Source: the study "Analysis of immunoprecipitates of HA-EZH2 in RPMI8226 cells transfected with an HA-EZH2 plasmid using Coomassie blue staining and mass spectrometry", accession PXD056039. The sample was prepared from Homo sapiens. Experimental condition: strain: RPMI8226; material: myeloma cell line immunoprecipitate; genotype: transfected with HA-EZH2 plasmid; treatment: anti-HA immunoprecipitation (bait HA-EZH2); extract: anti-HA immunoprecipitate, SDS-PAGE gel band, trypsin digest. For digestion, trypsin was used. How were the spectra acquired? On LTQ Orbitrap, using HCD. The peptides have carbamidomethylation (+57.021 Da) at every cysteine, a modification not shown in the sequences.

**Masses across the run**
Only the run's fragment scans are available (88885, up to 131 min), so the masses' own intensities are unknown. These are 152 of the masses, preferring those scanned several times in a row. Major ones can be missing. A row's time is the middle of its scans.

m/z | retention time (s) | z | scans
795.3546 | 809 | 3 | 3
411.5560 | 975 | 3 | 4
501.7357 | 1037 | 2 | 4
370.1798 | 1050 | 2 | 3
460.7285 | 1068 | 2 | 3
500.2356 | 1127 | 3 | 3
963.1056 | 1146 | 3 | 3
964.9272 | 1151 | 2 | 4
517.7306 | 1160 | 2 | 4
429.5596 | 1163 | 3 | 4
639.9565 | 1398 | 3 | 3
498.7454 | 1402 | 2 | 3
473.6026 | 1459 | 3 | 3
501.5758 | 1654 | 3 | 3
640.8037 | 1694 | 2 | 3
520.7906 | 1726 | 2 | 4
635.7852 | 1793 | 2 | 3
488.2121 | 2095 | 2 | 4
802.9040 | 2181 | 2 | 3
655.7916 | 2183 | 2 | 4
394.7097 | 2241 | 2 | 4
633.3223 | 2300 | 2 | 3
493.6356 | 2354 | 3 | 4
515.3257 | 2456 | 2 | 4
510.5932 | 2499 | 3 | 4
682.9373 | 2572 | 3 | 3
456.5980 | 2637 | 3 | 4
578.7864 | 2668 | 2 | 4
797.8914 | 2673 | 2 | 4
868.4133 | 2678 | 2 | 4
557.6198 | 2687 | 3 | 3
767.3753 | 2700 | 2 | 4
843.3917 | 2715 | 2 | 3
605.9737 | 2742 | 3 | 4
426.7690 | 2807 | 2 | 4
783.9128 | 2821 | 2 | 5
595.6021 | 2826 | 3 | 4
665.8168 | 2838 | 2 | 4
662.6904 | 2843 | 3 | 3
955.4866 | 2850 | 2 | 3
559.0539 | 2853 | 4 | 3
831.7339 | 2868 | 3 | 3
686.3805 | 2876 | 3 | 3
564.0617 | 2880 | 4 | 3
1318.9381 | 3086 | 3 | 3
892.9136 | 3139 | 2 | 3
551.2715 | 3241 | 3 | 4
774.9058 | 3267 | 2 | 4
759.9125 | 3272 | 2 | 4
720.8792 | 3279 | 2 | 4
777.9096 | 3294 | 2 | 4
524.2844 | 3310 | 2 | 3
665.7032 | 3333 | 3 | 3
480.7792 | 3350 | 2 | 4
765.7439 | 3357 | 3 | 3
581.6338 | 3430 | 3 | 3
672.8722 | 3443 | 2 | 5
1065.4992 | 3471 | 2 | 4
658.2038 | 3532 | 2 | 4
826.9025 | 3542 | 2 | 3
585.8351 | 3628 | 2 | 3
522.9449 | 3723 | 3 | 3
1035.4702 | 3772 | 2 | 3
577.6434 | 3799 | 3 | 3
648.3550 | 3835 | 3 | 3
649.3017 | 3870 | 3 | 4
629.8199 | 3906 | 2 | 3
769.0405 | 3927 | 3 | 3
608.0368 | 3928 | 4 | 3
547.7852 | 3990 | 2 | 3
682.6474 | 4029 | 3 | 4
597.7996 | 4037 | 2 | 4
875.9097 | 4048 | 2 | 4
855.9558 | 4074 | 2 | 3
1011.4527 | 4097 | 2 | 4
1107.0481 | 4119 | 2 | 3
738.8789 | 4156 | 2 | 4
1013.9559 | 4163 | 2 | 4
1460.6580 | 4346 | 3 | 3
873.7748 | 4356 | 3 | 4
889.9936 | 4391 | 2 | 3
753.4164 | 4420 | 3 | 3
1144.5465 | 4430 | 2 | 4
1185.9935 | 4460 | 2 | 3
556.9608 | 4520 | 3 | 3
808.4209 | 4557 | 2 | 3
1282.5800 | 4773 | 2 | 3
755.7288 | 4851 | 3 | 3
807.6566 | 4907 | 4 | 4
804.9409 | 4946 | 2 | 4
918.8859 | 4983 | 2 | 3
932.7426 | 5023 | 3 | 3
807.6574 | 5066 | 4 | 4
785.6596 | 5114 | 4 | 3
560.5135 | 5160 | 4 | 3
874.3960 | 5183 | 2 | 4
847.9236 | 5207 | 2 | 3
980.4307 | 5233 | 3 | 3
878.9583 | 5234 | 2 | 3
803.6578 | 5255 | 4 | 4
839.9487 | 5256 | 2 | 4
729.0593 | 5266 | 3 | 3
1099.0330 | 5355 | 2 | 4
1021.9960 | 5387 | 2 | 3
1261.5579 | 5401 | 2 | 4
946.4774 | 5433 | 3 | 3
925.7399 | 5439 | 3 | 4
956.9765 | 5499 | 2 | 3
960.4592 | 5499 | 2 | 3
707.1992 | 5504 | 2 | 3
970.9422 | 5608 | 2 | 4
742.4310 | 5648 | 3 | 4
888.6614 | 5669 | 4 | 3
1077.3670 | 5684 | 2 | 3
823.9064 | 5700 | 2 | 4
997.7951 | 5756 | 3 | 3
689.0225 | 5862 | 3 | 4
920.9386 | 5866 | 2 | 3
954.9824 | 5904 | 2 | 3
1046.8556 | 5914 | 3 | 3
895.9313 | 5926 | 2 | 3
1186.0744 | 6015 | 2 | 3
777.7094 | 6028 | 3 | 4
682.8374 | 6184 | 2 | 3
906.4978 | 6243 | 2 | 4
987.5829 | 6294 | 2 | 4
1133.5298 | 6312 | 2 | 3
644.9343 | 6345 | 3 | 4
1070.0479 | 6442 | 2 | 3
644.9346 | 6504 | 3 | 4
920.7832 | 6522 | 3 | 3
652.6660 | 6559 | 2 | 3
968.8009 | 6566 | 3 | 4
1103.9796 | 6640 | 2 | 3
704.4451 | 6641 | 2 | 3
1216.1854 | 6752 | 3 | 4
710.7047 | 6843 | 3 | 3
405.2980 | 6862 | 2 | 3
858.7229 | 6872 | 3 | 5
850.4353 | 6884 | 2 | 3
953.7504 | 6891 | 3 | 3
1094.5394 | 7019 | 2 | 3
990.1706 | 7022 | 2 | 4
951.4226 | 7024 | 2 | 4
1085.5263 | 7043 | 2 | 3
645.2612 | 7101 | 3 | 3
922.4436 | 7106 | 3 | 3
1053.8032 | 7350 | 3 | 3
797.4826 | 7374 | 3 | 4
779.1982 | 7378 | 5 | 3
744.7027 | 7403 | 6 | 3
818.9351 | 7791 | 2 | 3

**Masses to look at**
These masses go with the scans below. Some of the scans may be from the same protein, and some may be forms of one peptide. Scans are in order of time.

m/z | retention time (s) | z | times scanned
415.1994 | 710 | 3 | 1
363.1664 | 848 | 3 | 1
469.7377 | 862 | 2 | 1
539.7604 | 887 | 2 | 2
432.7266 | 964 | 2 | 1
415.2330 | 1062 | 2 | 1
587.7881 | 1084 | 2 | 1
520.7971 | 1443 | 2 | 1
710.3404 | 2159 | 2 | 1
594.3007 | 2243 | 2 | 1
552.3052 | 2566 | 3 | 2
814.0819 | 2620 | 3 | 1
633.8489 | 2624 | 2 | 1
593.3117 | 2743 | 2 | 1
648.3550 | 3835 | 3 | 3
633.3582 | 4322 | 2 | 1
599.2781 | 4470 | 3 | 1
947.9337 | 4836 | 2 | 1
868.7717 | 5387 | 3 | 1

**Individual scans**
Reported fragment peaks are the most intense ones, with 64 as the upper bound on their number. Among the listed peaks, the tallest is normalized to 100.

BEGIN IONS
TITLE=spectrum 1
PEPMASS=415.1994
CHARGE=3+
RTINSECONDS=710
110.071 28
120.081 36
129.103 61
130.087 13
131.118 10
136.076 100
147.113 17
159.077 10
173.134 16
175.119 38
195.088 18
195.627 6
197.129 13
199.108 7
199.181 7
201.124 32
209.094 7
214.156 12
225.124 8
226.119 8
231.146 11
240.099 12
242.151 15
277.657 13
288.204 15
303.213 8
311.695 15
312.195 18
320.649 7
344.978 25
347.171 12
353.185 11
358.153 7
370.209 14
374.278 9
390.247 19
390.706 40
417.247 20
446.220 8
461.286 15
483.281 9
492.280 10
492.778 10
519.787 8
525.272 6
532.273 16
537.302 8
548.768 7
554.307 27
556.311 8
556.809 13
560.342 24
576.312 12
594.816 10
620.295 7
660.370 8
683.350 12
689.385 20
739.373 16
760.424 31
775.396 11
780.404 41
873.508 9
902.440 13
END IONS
Match: FGHYYDASKR (99%)
Fragment annotation: Y immonium = 136.076 | y1 = 175.119 | F immonium = 120.081 | H immonium = 110.071 | y3 = 390.247 | y6 = 739.373 | y4 = 461.286 | y7 = 902.440 | y5 = 576.312 | y8+++ = 347.171 | y4++ = 231.146 | y2 = 303.213 | GHY internal = 358.153 | y9++ = 548.768 | y3++ = 195.627
Probable second peptide in the scan: IQQIAEGEKVK (3+, m/z 414.91): y1 = 147.113 | b2 = 242.151 | b3 = 370.209 | y3 = 374.278 | y5 = 560.342 | y6 = 689.385 | y7 = 760.424 | y8 = 873.508

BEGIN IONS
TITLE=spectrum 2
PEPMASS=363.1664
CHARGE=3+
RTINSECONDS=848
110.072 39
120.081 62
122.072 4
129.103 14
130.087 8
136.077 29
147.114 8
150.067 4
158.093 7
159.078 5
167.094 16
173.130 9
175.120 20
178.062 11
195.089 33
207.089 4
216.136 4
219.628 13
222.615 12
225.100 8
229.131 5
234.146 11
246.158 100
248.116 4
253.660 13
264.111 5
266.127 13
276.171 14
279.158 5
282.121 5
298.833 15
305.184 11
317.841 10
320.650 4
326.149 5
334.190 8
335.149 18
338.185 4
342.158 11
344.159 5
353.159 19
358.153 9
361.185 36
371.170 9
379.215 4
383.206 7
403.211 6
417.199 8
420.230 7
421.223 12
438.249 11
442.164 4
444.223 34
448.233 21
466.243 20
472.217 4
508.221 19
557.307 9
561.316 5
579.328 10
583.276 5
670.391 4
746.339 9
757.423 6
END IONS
Compared with scan 1, this peptide measures about 156.10 Da lighter. Moved by the same mass: scan 1's y2 to 147.114 (y1 here), y3 to 234.146 (y2 here), y4 to 305.184 (y3 here), y6 to 583.276 (y5 here), y7 to 746.339 (y6 here).
Match: FGHYYDASK (99%)
Fragment annotation: F immonium = 120.081 | H immonium = 110.072 | Y immonium = 136.077 | y1-H2O = 129.103 | y2 = 234.146 | y3 = 305.184 | b3 = 342.158 | y6 = 746.339 | GHY internal = 358.153 | y1-NH3 = 130.087 | y1 = 147.114 | y5 = 583.276 | YYD internal = 442.164 | y2-H2O = 216.136
Probable second peptide in the scan: AGHSLLM(ox)DAR (3+, m/z 362.85): y1 = 175.120 | y2 = 246.158 | b3 = 266.127 | b4 = 353.159 | y3 = 361.185 | b5 = 466.243 | y4 = 508.221 | b6 = 579.328

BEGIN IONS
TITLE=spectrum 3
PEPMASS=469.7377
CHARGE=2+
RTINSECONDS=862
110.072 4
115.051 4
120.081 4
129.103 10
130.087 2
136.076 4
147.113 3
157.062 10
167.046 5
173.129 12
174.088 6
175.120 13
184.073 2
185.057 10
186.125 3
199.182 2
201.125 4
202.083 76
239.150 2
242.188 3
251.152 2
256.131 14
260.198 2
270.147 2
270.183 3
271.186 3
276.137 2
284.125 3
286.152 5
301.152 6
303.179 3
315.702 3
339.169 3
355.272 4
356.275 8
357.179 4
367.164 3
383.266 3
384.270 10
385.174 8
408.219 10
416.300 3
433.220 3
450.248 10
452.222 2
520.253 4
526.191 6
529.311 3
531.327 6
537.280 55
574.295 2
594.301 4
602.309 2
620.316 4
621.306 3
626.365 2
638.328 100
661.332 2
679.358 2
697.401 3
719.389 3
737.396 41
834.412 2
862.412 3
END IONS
Match: SNVTSFQR (99%)
Fragment annotation: y5 = 638.328 | b2 = 202.083 | y4 = 537.280 | y6 = 737.396 | y1 = 175.120 | VT-CO internal = 173.129 | b2-NH3 = 185.057 | y3 = 450.248 | b4-NH3 = 385.174 | b3 = 301.152 | a2 = 174.088 | y2-NH3 = 286.152 | F immonium = 120.081 | VT internal = 201.125 | y5-H2O = 620.316 | y4-NH3 = 520.253 | y5-NH3 = 621.306 | y2 = 303.179 | y6-H2O = 719.389 | y3-NH3 = 433.220 | b3-NH3 = 284.125 | FQ internal = 276.137 | b2-H2O = 184.073 | y7-NH3 = 834.412

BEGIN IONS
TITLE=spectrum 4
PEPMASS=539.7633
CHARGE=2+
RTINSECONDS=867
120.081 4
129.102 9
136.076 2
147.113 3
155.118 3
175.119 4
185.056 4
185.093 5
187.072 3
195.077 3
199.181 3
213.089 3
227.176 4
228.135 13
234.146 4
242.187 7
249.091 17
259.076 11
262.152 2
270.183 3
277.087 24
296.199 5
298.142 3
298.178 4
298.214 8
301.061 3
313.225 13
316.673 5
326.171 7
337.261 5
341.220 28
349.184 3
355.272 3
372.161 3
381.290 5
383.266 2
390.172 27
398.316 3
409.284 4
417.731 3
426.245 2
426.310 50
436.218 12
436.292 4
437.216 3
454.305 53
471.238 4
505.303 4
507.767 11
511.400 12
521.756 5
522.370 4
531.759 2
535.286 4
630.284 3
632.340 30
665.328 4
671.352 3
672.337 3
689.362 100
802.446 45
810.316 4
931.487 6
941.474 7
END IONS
Match: M(ox)EIGPVSSSR (99%)
Fragment annotation: y7 = 689.362 | y8 = 802.446 | y6 = 632.340 | b3 = 390.172 | b2 = 277.087 | a2 = 249.091 | y4 = 436.218 | prec-CH4SO++ = 507.767 | b2-H2O = 259.076 | b3-CH4SO = 326.171 | y9 = 931.487 | y6++ = 316.673 | y1 = 175.119 | y5 = 535.286 | b3-H2O = 372.161 | y7-H2O = 671.352 | y3 = 349.184 | y7-NH3 = 672.337 | b2-CH4SO = 213.089 | y2 = 262.152

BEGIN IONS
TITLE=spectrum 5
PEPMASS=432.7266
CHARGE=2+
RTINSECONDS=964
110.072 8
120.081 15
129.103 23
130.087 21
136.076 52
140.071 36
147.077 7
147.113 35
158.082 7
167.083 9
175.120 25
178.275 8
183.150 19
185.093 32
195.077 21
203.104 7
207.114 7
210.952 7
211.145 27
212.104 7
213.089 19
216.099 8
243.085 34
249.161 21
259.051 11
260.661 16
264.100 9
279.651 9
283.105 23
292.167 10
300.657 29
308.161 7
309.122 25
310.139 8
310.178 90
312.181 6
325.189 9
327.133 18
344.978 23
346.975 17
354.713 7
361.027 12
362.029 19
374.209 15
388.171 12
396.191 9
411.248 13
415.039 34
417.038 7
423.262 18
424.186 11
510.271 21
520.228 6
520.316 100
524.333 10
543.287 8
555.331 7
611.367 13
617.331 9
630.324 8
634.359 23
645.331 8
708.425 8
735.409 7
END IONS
Match: ETNPLYK (99%)
Fragment annotation: y4 = 520.316 | y2 = 310.178 | Y immonium = 136.076 | y1 = 147.113 | y1-H2O = 129.103 | y5 = 634.359 | y1-NH3 = 130.087 | b2-H2O = 213.089 | y3 = 423.262 | b3-H2O = 327.133 | y4++ = 260.661 | PLY internal = 374.209 | b4-H2O = 424.186 | y2-H2O = 292.167 | NPL internal = 325.189 | y5-NH3 = 617.331 | y6 = 735.409 | a2 = 203.104

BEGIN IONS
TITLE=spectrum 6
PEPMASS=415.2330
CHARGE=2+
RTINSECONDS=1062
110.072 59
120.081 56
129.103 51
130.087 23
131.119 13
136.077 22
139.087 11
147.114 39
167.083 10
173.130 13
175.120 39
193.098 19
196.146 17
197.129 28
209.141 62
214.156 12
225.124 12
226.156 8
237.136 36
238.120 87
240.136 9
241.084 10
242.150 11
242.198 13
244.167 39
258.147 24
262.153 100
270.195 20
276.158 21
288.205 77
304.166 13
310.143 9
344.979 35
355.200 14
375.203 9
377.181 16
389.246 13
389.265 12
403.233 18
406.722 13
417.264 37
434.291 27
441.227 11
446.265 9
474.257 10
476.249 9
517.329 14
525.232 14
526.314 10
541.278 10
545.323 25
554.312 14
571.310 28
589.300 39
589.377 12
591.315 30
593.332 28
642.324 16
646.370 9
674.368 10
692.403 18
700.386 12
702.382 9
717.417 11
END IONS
Match: HVFGLEK (99%)
Fragment annotation: a2 = 209.141 | H immonium = 110.072 | F immonium = 120.081 | y1-H2O = 129.103 | y1 = 147.114 | b2 = 237.136 | y5 = 593.332 | y2-H2O = 258.147 | y1-NH3 = 130.087 | y2 = 276.158 | y6 = 692.403 | b5 = 554.312 | VFG internal = 304.166 | prec-NH3++ = 406.722 | y3 = 389.246 | b4 = 441.227 | a5 = 526.314 | y4 = 446.265

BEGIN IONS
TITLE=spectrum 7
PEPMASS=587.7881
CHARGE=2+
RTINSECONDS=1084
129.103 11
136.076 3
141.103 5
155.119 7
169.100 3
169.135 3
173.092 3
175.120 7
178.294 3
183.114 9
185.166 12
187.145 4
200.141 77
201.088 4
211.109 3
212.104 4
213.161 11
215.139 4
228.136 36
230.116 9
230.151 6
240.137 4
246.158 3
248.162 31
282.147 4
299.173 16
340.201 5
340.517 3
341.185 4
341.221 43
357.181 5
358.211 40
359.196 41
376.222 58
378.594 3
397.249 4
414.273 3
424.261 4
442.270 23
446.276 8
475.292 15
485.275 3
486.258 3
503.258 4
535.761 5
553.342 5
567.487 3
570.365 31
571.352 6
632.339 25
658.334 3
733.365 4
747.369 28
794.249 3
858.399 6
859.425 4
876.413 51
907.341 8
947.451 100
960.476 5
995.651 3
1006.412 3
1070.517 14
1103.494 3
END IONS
Match: NLAEDGETVAR (99%)
Fragment annotation: y9 = 947.451 | a2 = 200.141 | y8 = 876.413 | b2 = 228.136 | y7 = 747.369 | y6 = 632.339 | b3 = 299.173 | y4 = 446.276 | y1 = 175.120 | y8-H2O = 858.399 | b3-NH3 = 282.147 | AE internal = 201.088 | b2-NH3 = 211.109 | y2 = 246.158 | AE-CO internal = 173.092

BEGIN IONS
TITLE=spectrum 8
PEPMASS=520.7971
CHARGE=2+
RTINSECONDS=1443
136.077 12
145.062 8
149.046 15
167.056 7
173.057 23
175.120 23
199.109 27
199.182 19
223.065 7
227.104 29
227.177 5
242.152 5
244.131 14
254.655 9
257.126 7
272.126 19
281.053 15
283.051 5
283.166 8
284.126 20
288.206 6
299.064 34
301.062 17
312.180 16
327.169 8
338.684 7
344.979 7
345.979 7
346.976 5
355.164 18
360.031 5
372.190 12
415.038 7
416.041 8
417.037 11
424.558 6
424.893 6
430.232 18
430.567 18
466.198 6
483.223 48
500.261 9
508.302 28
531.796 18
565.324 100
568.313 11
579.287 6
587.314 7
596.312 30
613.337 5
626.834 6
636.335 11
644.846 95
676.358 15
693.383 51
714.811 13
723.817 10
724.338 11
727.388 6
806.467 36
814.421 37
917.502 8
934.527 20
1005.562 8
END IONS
Match: LLSGGLGGPNR (99%)
Fragment annotation: y9 = 814.421 | y6-NH3 = 596.312 | y1 = 175.120 | a2 = 199.182 | y5 = 500.261 | y8 = 727.388 | b2 = 227.177
Probable second peptide in the scan: DGVPEGAQLQGPVHR (3+, m/z 520.60): b2 = 173.057 | b3 = 272.126 | y2 = 312.180 | y4 = 508.302 | y5 = 565.324 | y6 = 693.383 | y7 = 806.467 | y8 = 934.527 | y9 = 1005.562

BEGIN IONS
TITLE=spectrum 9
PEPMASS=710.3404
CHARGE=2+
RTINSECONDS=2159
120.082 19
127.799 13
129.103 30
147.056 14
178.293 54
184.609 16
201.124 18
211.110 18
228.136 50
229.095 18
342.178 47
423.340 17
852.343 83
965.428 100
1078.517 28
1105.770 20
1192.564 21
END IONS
Match: LNNLICDESDVK (90%)
Fragment annotation: y8 = 965.428 | y7 = 852.343 | b2 = 228.136 | b3 = 342.178 | y1-H2O = 129.103 | y9 = 1078.517 | y10 = 1192.564 | b2-NH3 = 211.110 | NN internal = 229.095

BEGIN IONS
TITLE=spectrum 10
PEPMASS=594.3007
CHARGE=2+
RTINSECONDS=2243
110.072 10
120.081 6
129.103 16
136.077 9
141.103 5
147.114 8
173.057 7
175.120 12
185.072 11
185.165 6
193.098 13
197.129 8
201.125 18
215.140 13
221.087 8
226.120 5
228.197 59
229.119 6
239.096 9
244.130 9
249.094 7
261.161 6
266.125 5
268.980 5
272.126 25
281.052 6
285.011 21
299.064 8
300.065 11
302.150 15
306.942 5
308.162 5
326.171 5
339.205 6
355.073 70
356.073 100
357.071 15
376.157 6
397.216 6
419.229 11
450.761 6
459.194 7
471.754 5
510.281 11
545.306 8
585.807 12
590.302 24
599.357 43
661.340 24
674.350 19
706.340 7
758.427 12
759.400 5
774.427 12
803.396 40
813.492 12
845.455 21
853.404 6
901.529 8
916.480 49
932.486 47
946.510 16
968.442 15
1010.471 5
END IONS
Match: DGVLEEQIER (85%); or none of these (15%)
Fragment annotation: y7 = 916.480 | y6 = 803.396 | b3 = 272.126 | y5 = 674.350 | y1 = 175.120 | a3 = 244.130 | y4 = 545.306 | b2 = 173.057

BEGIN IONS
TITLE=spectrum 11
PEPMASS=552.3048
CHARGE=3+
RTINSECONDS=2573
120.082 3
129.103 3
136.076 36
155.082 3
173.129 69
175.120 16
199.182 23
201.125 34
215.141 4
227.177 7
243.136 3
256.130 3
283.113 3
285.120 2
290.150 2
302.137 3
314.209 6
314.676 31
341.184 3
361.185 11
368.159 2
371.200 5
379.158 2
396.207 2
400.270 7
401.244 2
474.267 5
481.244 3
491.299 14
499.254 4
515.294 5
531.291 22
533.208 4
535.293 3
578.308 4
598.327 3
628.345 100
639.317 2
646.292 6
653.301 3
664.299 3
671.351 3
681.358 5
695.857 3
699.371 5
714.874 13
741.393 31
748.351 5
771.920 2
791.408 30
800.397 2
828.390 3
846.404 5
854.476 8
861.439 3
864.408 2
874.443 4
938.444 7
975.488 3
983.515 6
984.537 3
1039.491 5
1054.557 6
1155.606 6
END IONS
Match: LLSSVTAELPEDKPR (99%)
Fragment annotation: y6 = 741.393 | a2 = 199.182 | y1 = 175.120 | y13++ = 714.874 | y7 = 854.476 | y3 = 400.270 | b2 = 227.177 | y9 = 1054.557 | y10 = 1155.606 | y8 = 983.515 | b3 = 314.209 | y4 = 515.294 | y6++ = 371.200 | y10++ = 578.308 | DKP internal = 341.184 | y12++ = 671.351 | TAE internal = 302.137 | b4 = 401.244

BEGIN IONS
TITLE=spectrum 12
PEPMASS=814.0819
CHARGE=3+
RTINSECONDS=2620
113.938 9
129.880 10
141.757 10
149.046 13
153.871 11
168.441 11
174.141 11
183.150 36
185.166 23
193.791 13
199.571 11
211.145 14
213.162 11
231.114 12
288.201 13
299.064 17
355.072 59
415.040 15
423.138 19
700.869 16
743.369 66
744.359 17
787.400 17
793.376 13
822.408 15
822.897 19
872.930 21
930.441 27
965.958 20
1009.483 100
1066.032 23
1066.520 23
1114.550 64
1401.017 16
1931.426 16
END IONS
Match: VLPLSADTAGDRPPDSLTASNQSK (90%)
Fragment annotation: y20++ = 1009.483 | y22+++ = 743.369 | y22++ = 1114.550 | LP-CO internal = 183.150 | y18++ = 930.441 | y21++ = 1066.032 | a2 = 185.166 | y17++ = 872.930 | y19++ = 965.958 | y13++ = 700.869 | y16++ = 822.408 | LP internal = 211.145 | b2 = 213.162

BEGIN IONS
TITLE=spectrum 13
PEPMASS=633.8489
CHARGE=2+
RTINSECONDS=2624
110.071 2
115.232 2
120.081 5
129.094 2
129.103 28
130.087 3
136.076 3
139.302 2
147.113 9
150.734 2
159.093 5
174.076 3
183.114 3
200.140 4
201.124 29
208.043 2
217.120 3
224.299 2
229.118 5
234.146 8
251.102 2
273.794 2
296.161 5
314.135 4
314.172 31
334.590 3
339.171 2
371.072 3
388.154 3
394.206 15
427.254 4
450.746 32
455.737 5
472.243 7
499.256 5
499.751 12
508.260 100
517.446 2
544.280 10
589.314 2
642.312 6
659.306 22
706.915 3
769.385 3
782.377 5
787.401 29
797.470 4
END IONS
Match: no reliable match

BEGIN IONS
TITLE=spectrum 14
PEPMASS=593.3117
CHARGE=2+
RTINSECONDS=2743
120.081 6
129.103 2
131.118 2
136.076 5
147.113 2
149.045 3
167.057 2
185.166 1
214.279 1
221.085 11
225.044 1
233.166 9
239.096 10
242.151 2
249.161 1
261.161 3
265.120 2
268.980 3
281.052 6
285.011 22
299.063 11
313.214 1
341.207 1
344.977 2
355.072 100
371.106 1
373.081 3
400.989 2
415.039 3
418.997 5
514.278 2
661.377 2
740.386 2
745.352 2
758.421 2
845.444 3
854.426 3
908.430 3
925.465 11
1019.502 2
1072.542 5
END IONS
Match: IFANTESYLK (99%)
Fragment annotation: y8 = 925.465 | a2 = 233.166 | F immonium = 120.081 | Y immonium = 136.076 | y9 = 1072.542 | y7 = 854.426 | b2 = 261.161 | b8-H2O = 908.430 | y6 = 740.386 | b7-H2O = 745.352 | y1-H2O = 129.103 | y1 = 147.113

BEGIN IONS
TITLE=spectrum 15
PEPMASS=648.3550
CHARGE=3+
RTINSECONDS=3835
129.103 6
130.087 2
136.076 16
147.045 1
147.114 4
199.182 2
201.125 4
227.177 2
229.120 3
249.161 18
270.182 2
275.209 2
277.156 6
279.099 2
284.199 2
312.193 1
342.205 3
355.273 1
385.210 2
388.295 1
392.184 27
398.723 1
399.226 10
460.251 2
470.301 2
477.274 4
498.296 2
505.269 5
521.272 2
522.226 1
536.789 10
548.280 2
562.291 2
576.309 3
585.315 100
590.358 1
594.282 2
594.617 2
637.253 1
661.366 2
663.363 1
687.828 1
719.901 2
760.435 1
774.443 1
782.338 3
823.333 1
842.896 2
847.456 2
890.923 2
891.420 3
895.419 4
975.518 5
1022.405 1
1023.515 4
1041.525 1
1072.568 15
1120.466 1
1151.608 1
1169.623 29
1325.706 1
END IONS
Match: LYDILGVPPGASENELKK (99%)
Fragment annotation: y11++ = 585.315 | y11 = 1169.623 | b3 = 392.184 | a2 = 249.161 | Y immonium = 136.076 | y10 = 1072.568 | DILG internal = 399.226 | y10++ = 536.789 | b2 = 277.156 | y1-H2O = 129.103 | b4 = 505.269 | y9 = 975.518 | a4 = 477.274 | DI-CO internal = 201.125 | y1 = 147.114 | DIL internal = 342.205 | y11-H2O++ = 576.309 | DI internal = 229.120 | IL internal = 227.177 | ILG internal = 284.199 | y2 = 275.209 | y7 = 847.456 | YD internal = 279.099 | y1-NH3 = 130.087 | IL-CO internal = 199.182 | y14++ = 719.901 | LGV internal = 270.182 | y11-H2O = 1151.608 | y13 = 1325.706 | y13++ = 663.363 | y3 = 388.295 | b7 = 774.443

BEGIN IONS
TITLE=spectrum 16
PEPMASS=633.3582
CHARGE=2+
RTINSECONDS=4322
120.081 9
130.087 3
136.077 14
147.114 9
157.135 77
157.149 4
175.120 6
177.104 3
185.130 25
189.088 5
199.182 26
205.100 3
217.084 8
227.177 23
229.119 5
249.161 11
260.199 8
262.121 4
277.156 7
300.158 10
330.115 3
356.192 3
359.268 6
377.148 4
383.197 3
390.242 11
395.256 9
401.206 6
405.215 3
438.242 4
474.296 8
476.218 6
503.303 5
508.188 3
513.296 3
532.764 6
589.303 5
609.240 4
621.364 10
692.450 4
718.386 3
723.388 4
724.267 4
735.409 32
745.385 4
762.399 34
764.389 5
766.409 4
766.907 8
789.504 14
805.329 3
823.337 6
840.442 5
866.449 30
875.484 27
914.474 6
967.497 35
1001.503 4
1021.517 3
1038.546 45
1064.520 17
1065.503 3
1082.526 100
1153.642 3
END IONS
Match: KESYKVGDVLK (45%); or none of these (55%)
Fragment annotation: b6 = 735.409 | Y immonium = 136.077 | y1 = 147.114 | y2 = 260.199 | y4 = 474.296 | y3 = 359.268 | y1-NH3 = 130.087 | b6-NH3 = 718.386

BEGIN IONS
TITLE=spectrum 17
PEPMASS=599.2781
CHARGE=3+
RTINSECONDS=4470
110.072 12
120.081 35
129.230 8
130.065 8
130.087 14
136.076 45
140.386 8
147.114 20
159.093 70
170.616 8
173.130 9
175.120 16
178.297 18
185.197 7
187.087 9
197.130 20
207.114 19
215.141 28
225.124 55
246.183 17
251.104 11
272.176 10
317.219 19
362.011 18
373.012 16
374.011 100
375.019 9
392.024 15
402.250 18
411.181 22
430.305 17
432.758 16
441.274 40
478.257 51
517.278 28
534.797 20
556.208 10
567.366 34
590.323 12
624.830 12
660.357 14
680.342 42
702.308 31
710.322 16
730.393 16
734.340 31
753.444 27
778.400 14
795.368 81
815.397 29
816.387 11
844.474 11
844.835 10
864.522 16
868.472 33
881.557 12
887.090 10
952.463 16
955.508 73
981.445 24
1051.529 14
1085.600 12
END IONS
Match: SWHYQLWDYDQVR (99%)
Fragment annotation: y6 = 795.368 | W immonium = 159.093 | Y immonium = 136.076 | y5 = 680.342 | b5 = 702.308 | b6 = 815.397 | y4 = 517.278 | y7 = 981.445 | b3 = 411.181 | y3 = 402.250 | y1 = 175.120 | H immonium = 110.072

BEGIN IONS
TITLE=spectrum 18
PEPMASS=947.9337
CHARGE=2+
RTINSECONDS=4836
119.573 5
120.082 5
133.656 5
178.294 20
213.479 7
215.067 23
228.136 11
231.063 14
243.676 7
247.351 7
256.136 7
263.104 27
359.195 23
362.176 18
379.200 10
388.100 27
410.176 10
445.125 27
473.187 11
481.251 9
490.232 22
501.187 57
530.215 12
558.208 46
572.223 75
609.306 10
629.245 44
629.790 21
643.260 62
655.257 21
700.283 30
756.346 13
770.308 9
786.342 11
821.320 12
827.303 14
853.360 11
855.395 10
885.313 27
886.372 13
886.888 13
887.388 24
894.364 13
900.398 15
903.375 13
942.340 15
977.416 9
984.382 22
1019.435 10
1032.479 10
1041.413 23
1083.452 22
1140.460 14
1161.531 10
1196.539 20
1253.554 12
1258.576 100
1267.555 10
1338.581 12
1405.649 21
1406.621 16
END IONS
Match: FDVQFPENNW(diox)INPDK (85%); or none of these (15%)
Fragment annotation: y10 = 1258.576 | b2 = 263.104 | y3 = 359.195 | b4 = 490.232 | y10++ = 629.790 | y11 = 1405.649 | b3 = 362.176 | PENNW(diox)I internal = 786.342 | y8 = 1032.479 | y9 = 1161.531 | F immonium = 120.082

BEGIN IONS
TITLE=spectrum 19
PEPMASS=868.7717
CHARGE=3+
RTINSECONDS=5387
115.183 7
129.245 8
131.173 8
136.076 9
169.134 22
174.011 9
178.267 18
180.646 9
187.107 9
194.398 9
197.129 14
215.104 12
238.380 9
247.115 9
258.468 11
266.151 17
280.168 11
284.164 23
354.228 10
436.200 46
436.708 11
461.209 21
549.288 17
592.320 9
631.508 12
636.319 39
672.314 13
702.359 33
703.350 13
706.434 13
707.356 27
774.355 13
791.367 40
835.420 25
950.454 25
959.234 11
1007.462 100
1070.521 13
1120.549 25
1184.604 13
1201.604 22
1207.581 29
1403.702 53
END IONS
Match: DVVM(ox)TQTPLSLPVSLGDQASISCR(me) (90%)
Fragment annotation: y9 = 1007.462 | y13 = 1403.702 | y3 = 436.200 | b7 = 791.367 | y5 = 636.319 | y13++ = 702.359 | y11 = 1207.581 | y6 = 707.356 | y8 = 950.454 | y10 = 1120.549 | y7 = 835.420 | PVS internal = 284.164 | PV-CO internal = 169.134 | b4 = 461.209 | PVS-H2O internal = 266.151 | y4 = 549.288 | PV internal = 197.129 | b11-NH3 = 1184.604 | b10-H2O = 1070.521 | b6-H2O = 672.314 | b2 = 215.104 | VM(ox) internal = 247.115 | a2 = 187.107

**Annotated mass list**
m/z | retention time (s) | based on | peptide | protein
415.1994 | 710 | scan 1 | FGHYYDASKR | ELP4
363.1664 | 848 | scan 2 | FGHYYDASK | ELP4
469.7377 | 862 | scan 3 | SNVTSFQR | ELP4
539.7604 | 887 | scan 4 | M(ox)EIGPVSSSR | ELP4
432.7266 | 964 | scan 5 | ETNPLYK | ELP4
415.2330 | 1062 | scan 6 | HVFGLEK | ACTMAP
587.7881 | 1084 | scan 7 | NLAEDGETVAR | RCCD1
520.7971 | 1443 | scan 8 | LLSGGLGGPNR | ACTMAP
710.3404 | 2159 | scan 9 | LNNLICDESDVK | ELP4
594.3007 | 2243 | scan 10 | DGVLEEQIER | NCBP1
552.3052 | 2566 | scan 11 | LLSSVTAELPEDKPR | QTRT2
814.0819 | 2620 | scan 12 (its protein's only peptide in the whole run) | VLPLSADTAGDRPPDSLTASNQSK | ATG4A (rests on one peptide)
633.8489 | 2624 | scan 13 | not assigned | -
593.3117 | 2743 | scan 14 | IFANTESYLK | NCBP1
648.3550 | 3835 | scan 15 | LYDILGVPPGASENELKK | DNAJA2
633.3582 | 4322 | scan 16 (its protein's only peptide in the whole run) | KESYKVGDVLK (only a guess) | CFHR5, if the peptide is right (rests on one peptide)
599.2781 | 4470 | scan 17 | SWHYQLWDYDQVR | ACTMAP
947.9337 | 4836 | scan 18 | FDVQFPENNW(diox)INPDK | DNAJA2
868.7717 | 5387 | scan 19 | DVVM(ox)TQTPLSLPVSLGDQASISCR(me) | -

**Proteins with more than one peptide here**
- Scans 1, 2, 3, 4, 5 and 9: 6 peptides of Elongator complex protein 4 (ELP4, Q96EB1). These scans cover residues 24-31, 170-189, 336-342 and 356-367 of its 424 residues.
- Scans 6, 8 and 17: 3 peptides of Actin maturation protease (ACTMAP, Q5BKX5). These scans cover residues 71-77, 190-200 and 294-306 of its 351 residues.
- Scans 10 and 14: 2 peptides of Nuclear cap-binding protein subunit 1 (NCBP1, Q09161). These scans cover residues 195-204 and 685-694 of its 790 residues.
- Scans 15 and 18: 2 peptides of DnaJ homolog subfamily A member 2 (DNAJA2, O60884). These scans cover residues 9-26 and 333-347 of its 412 residues.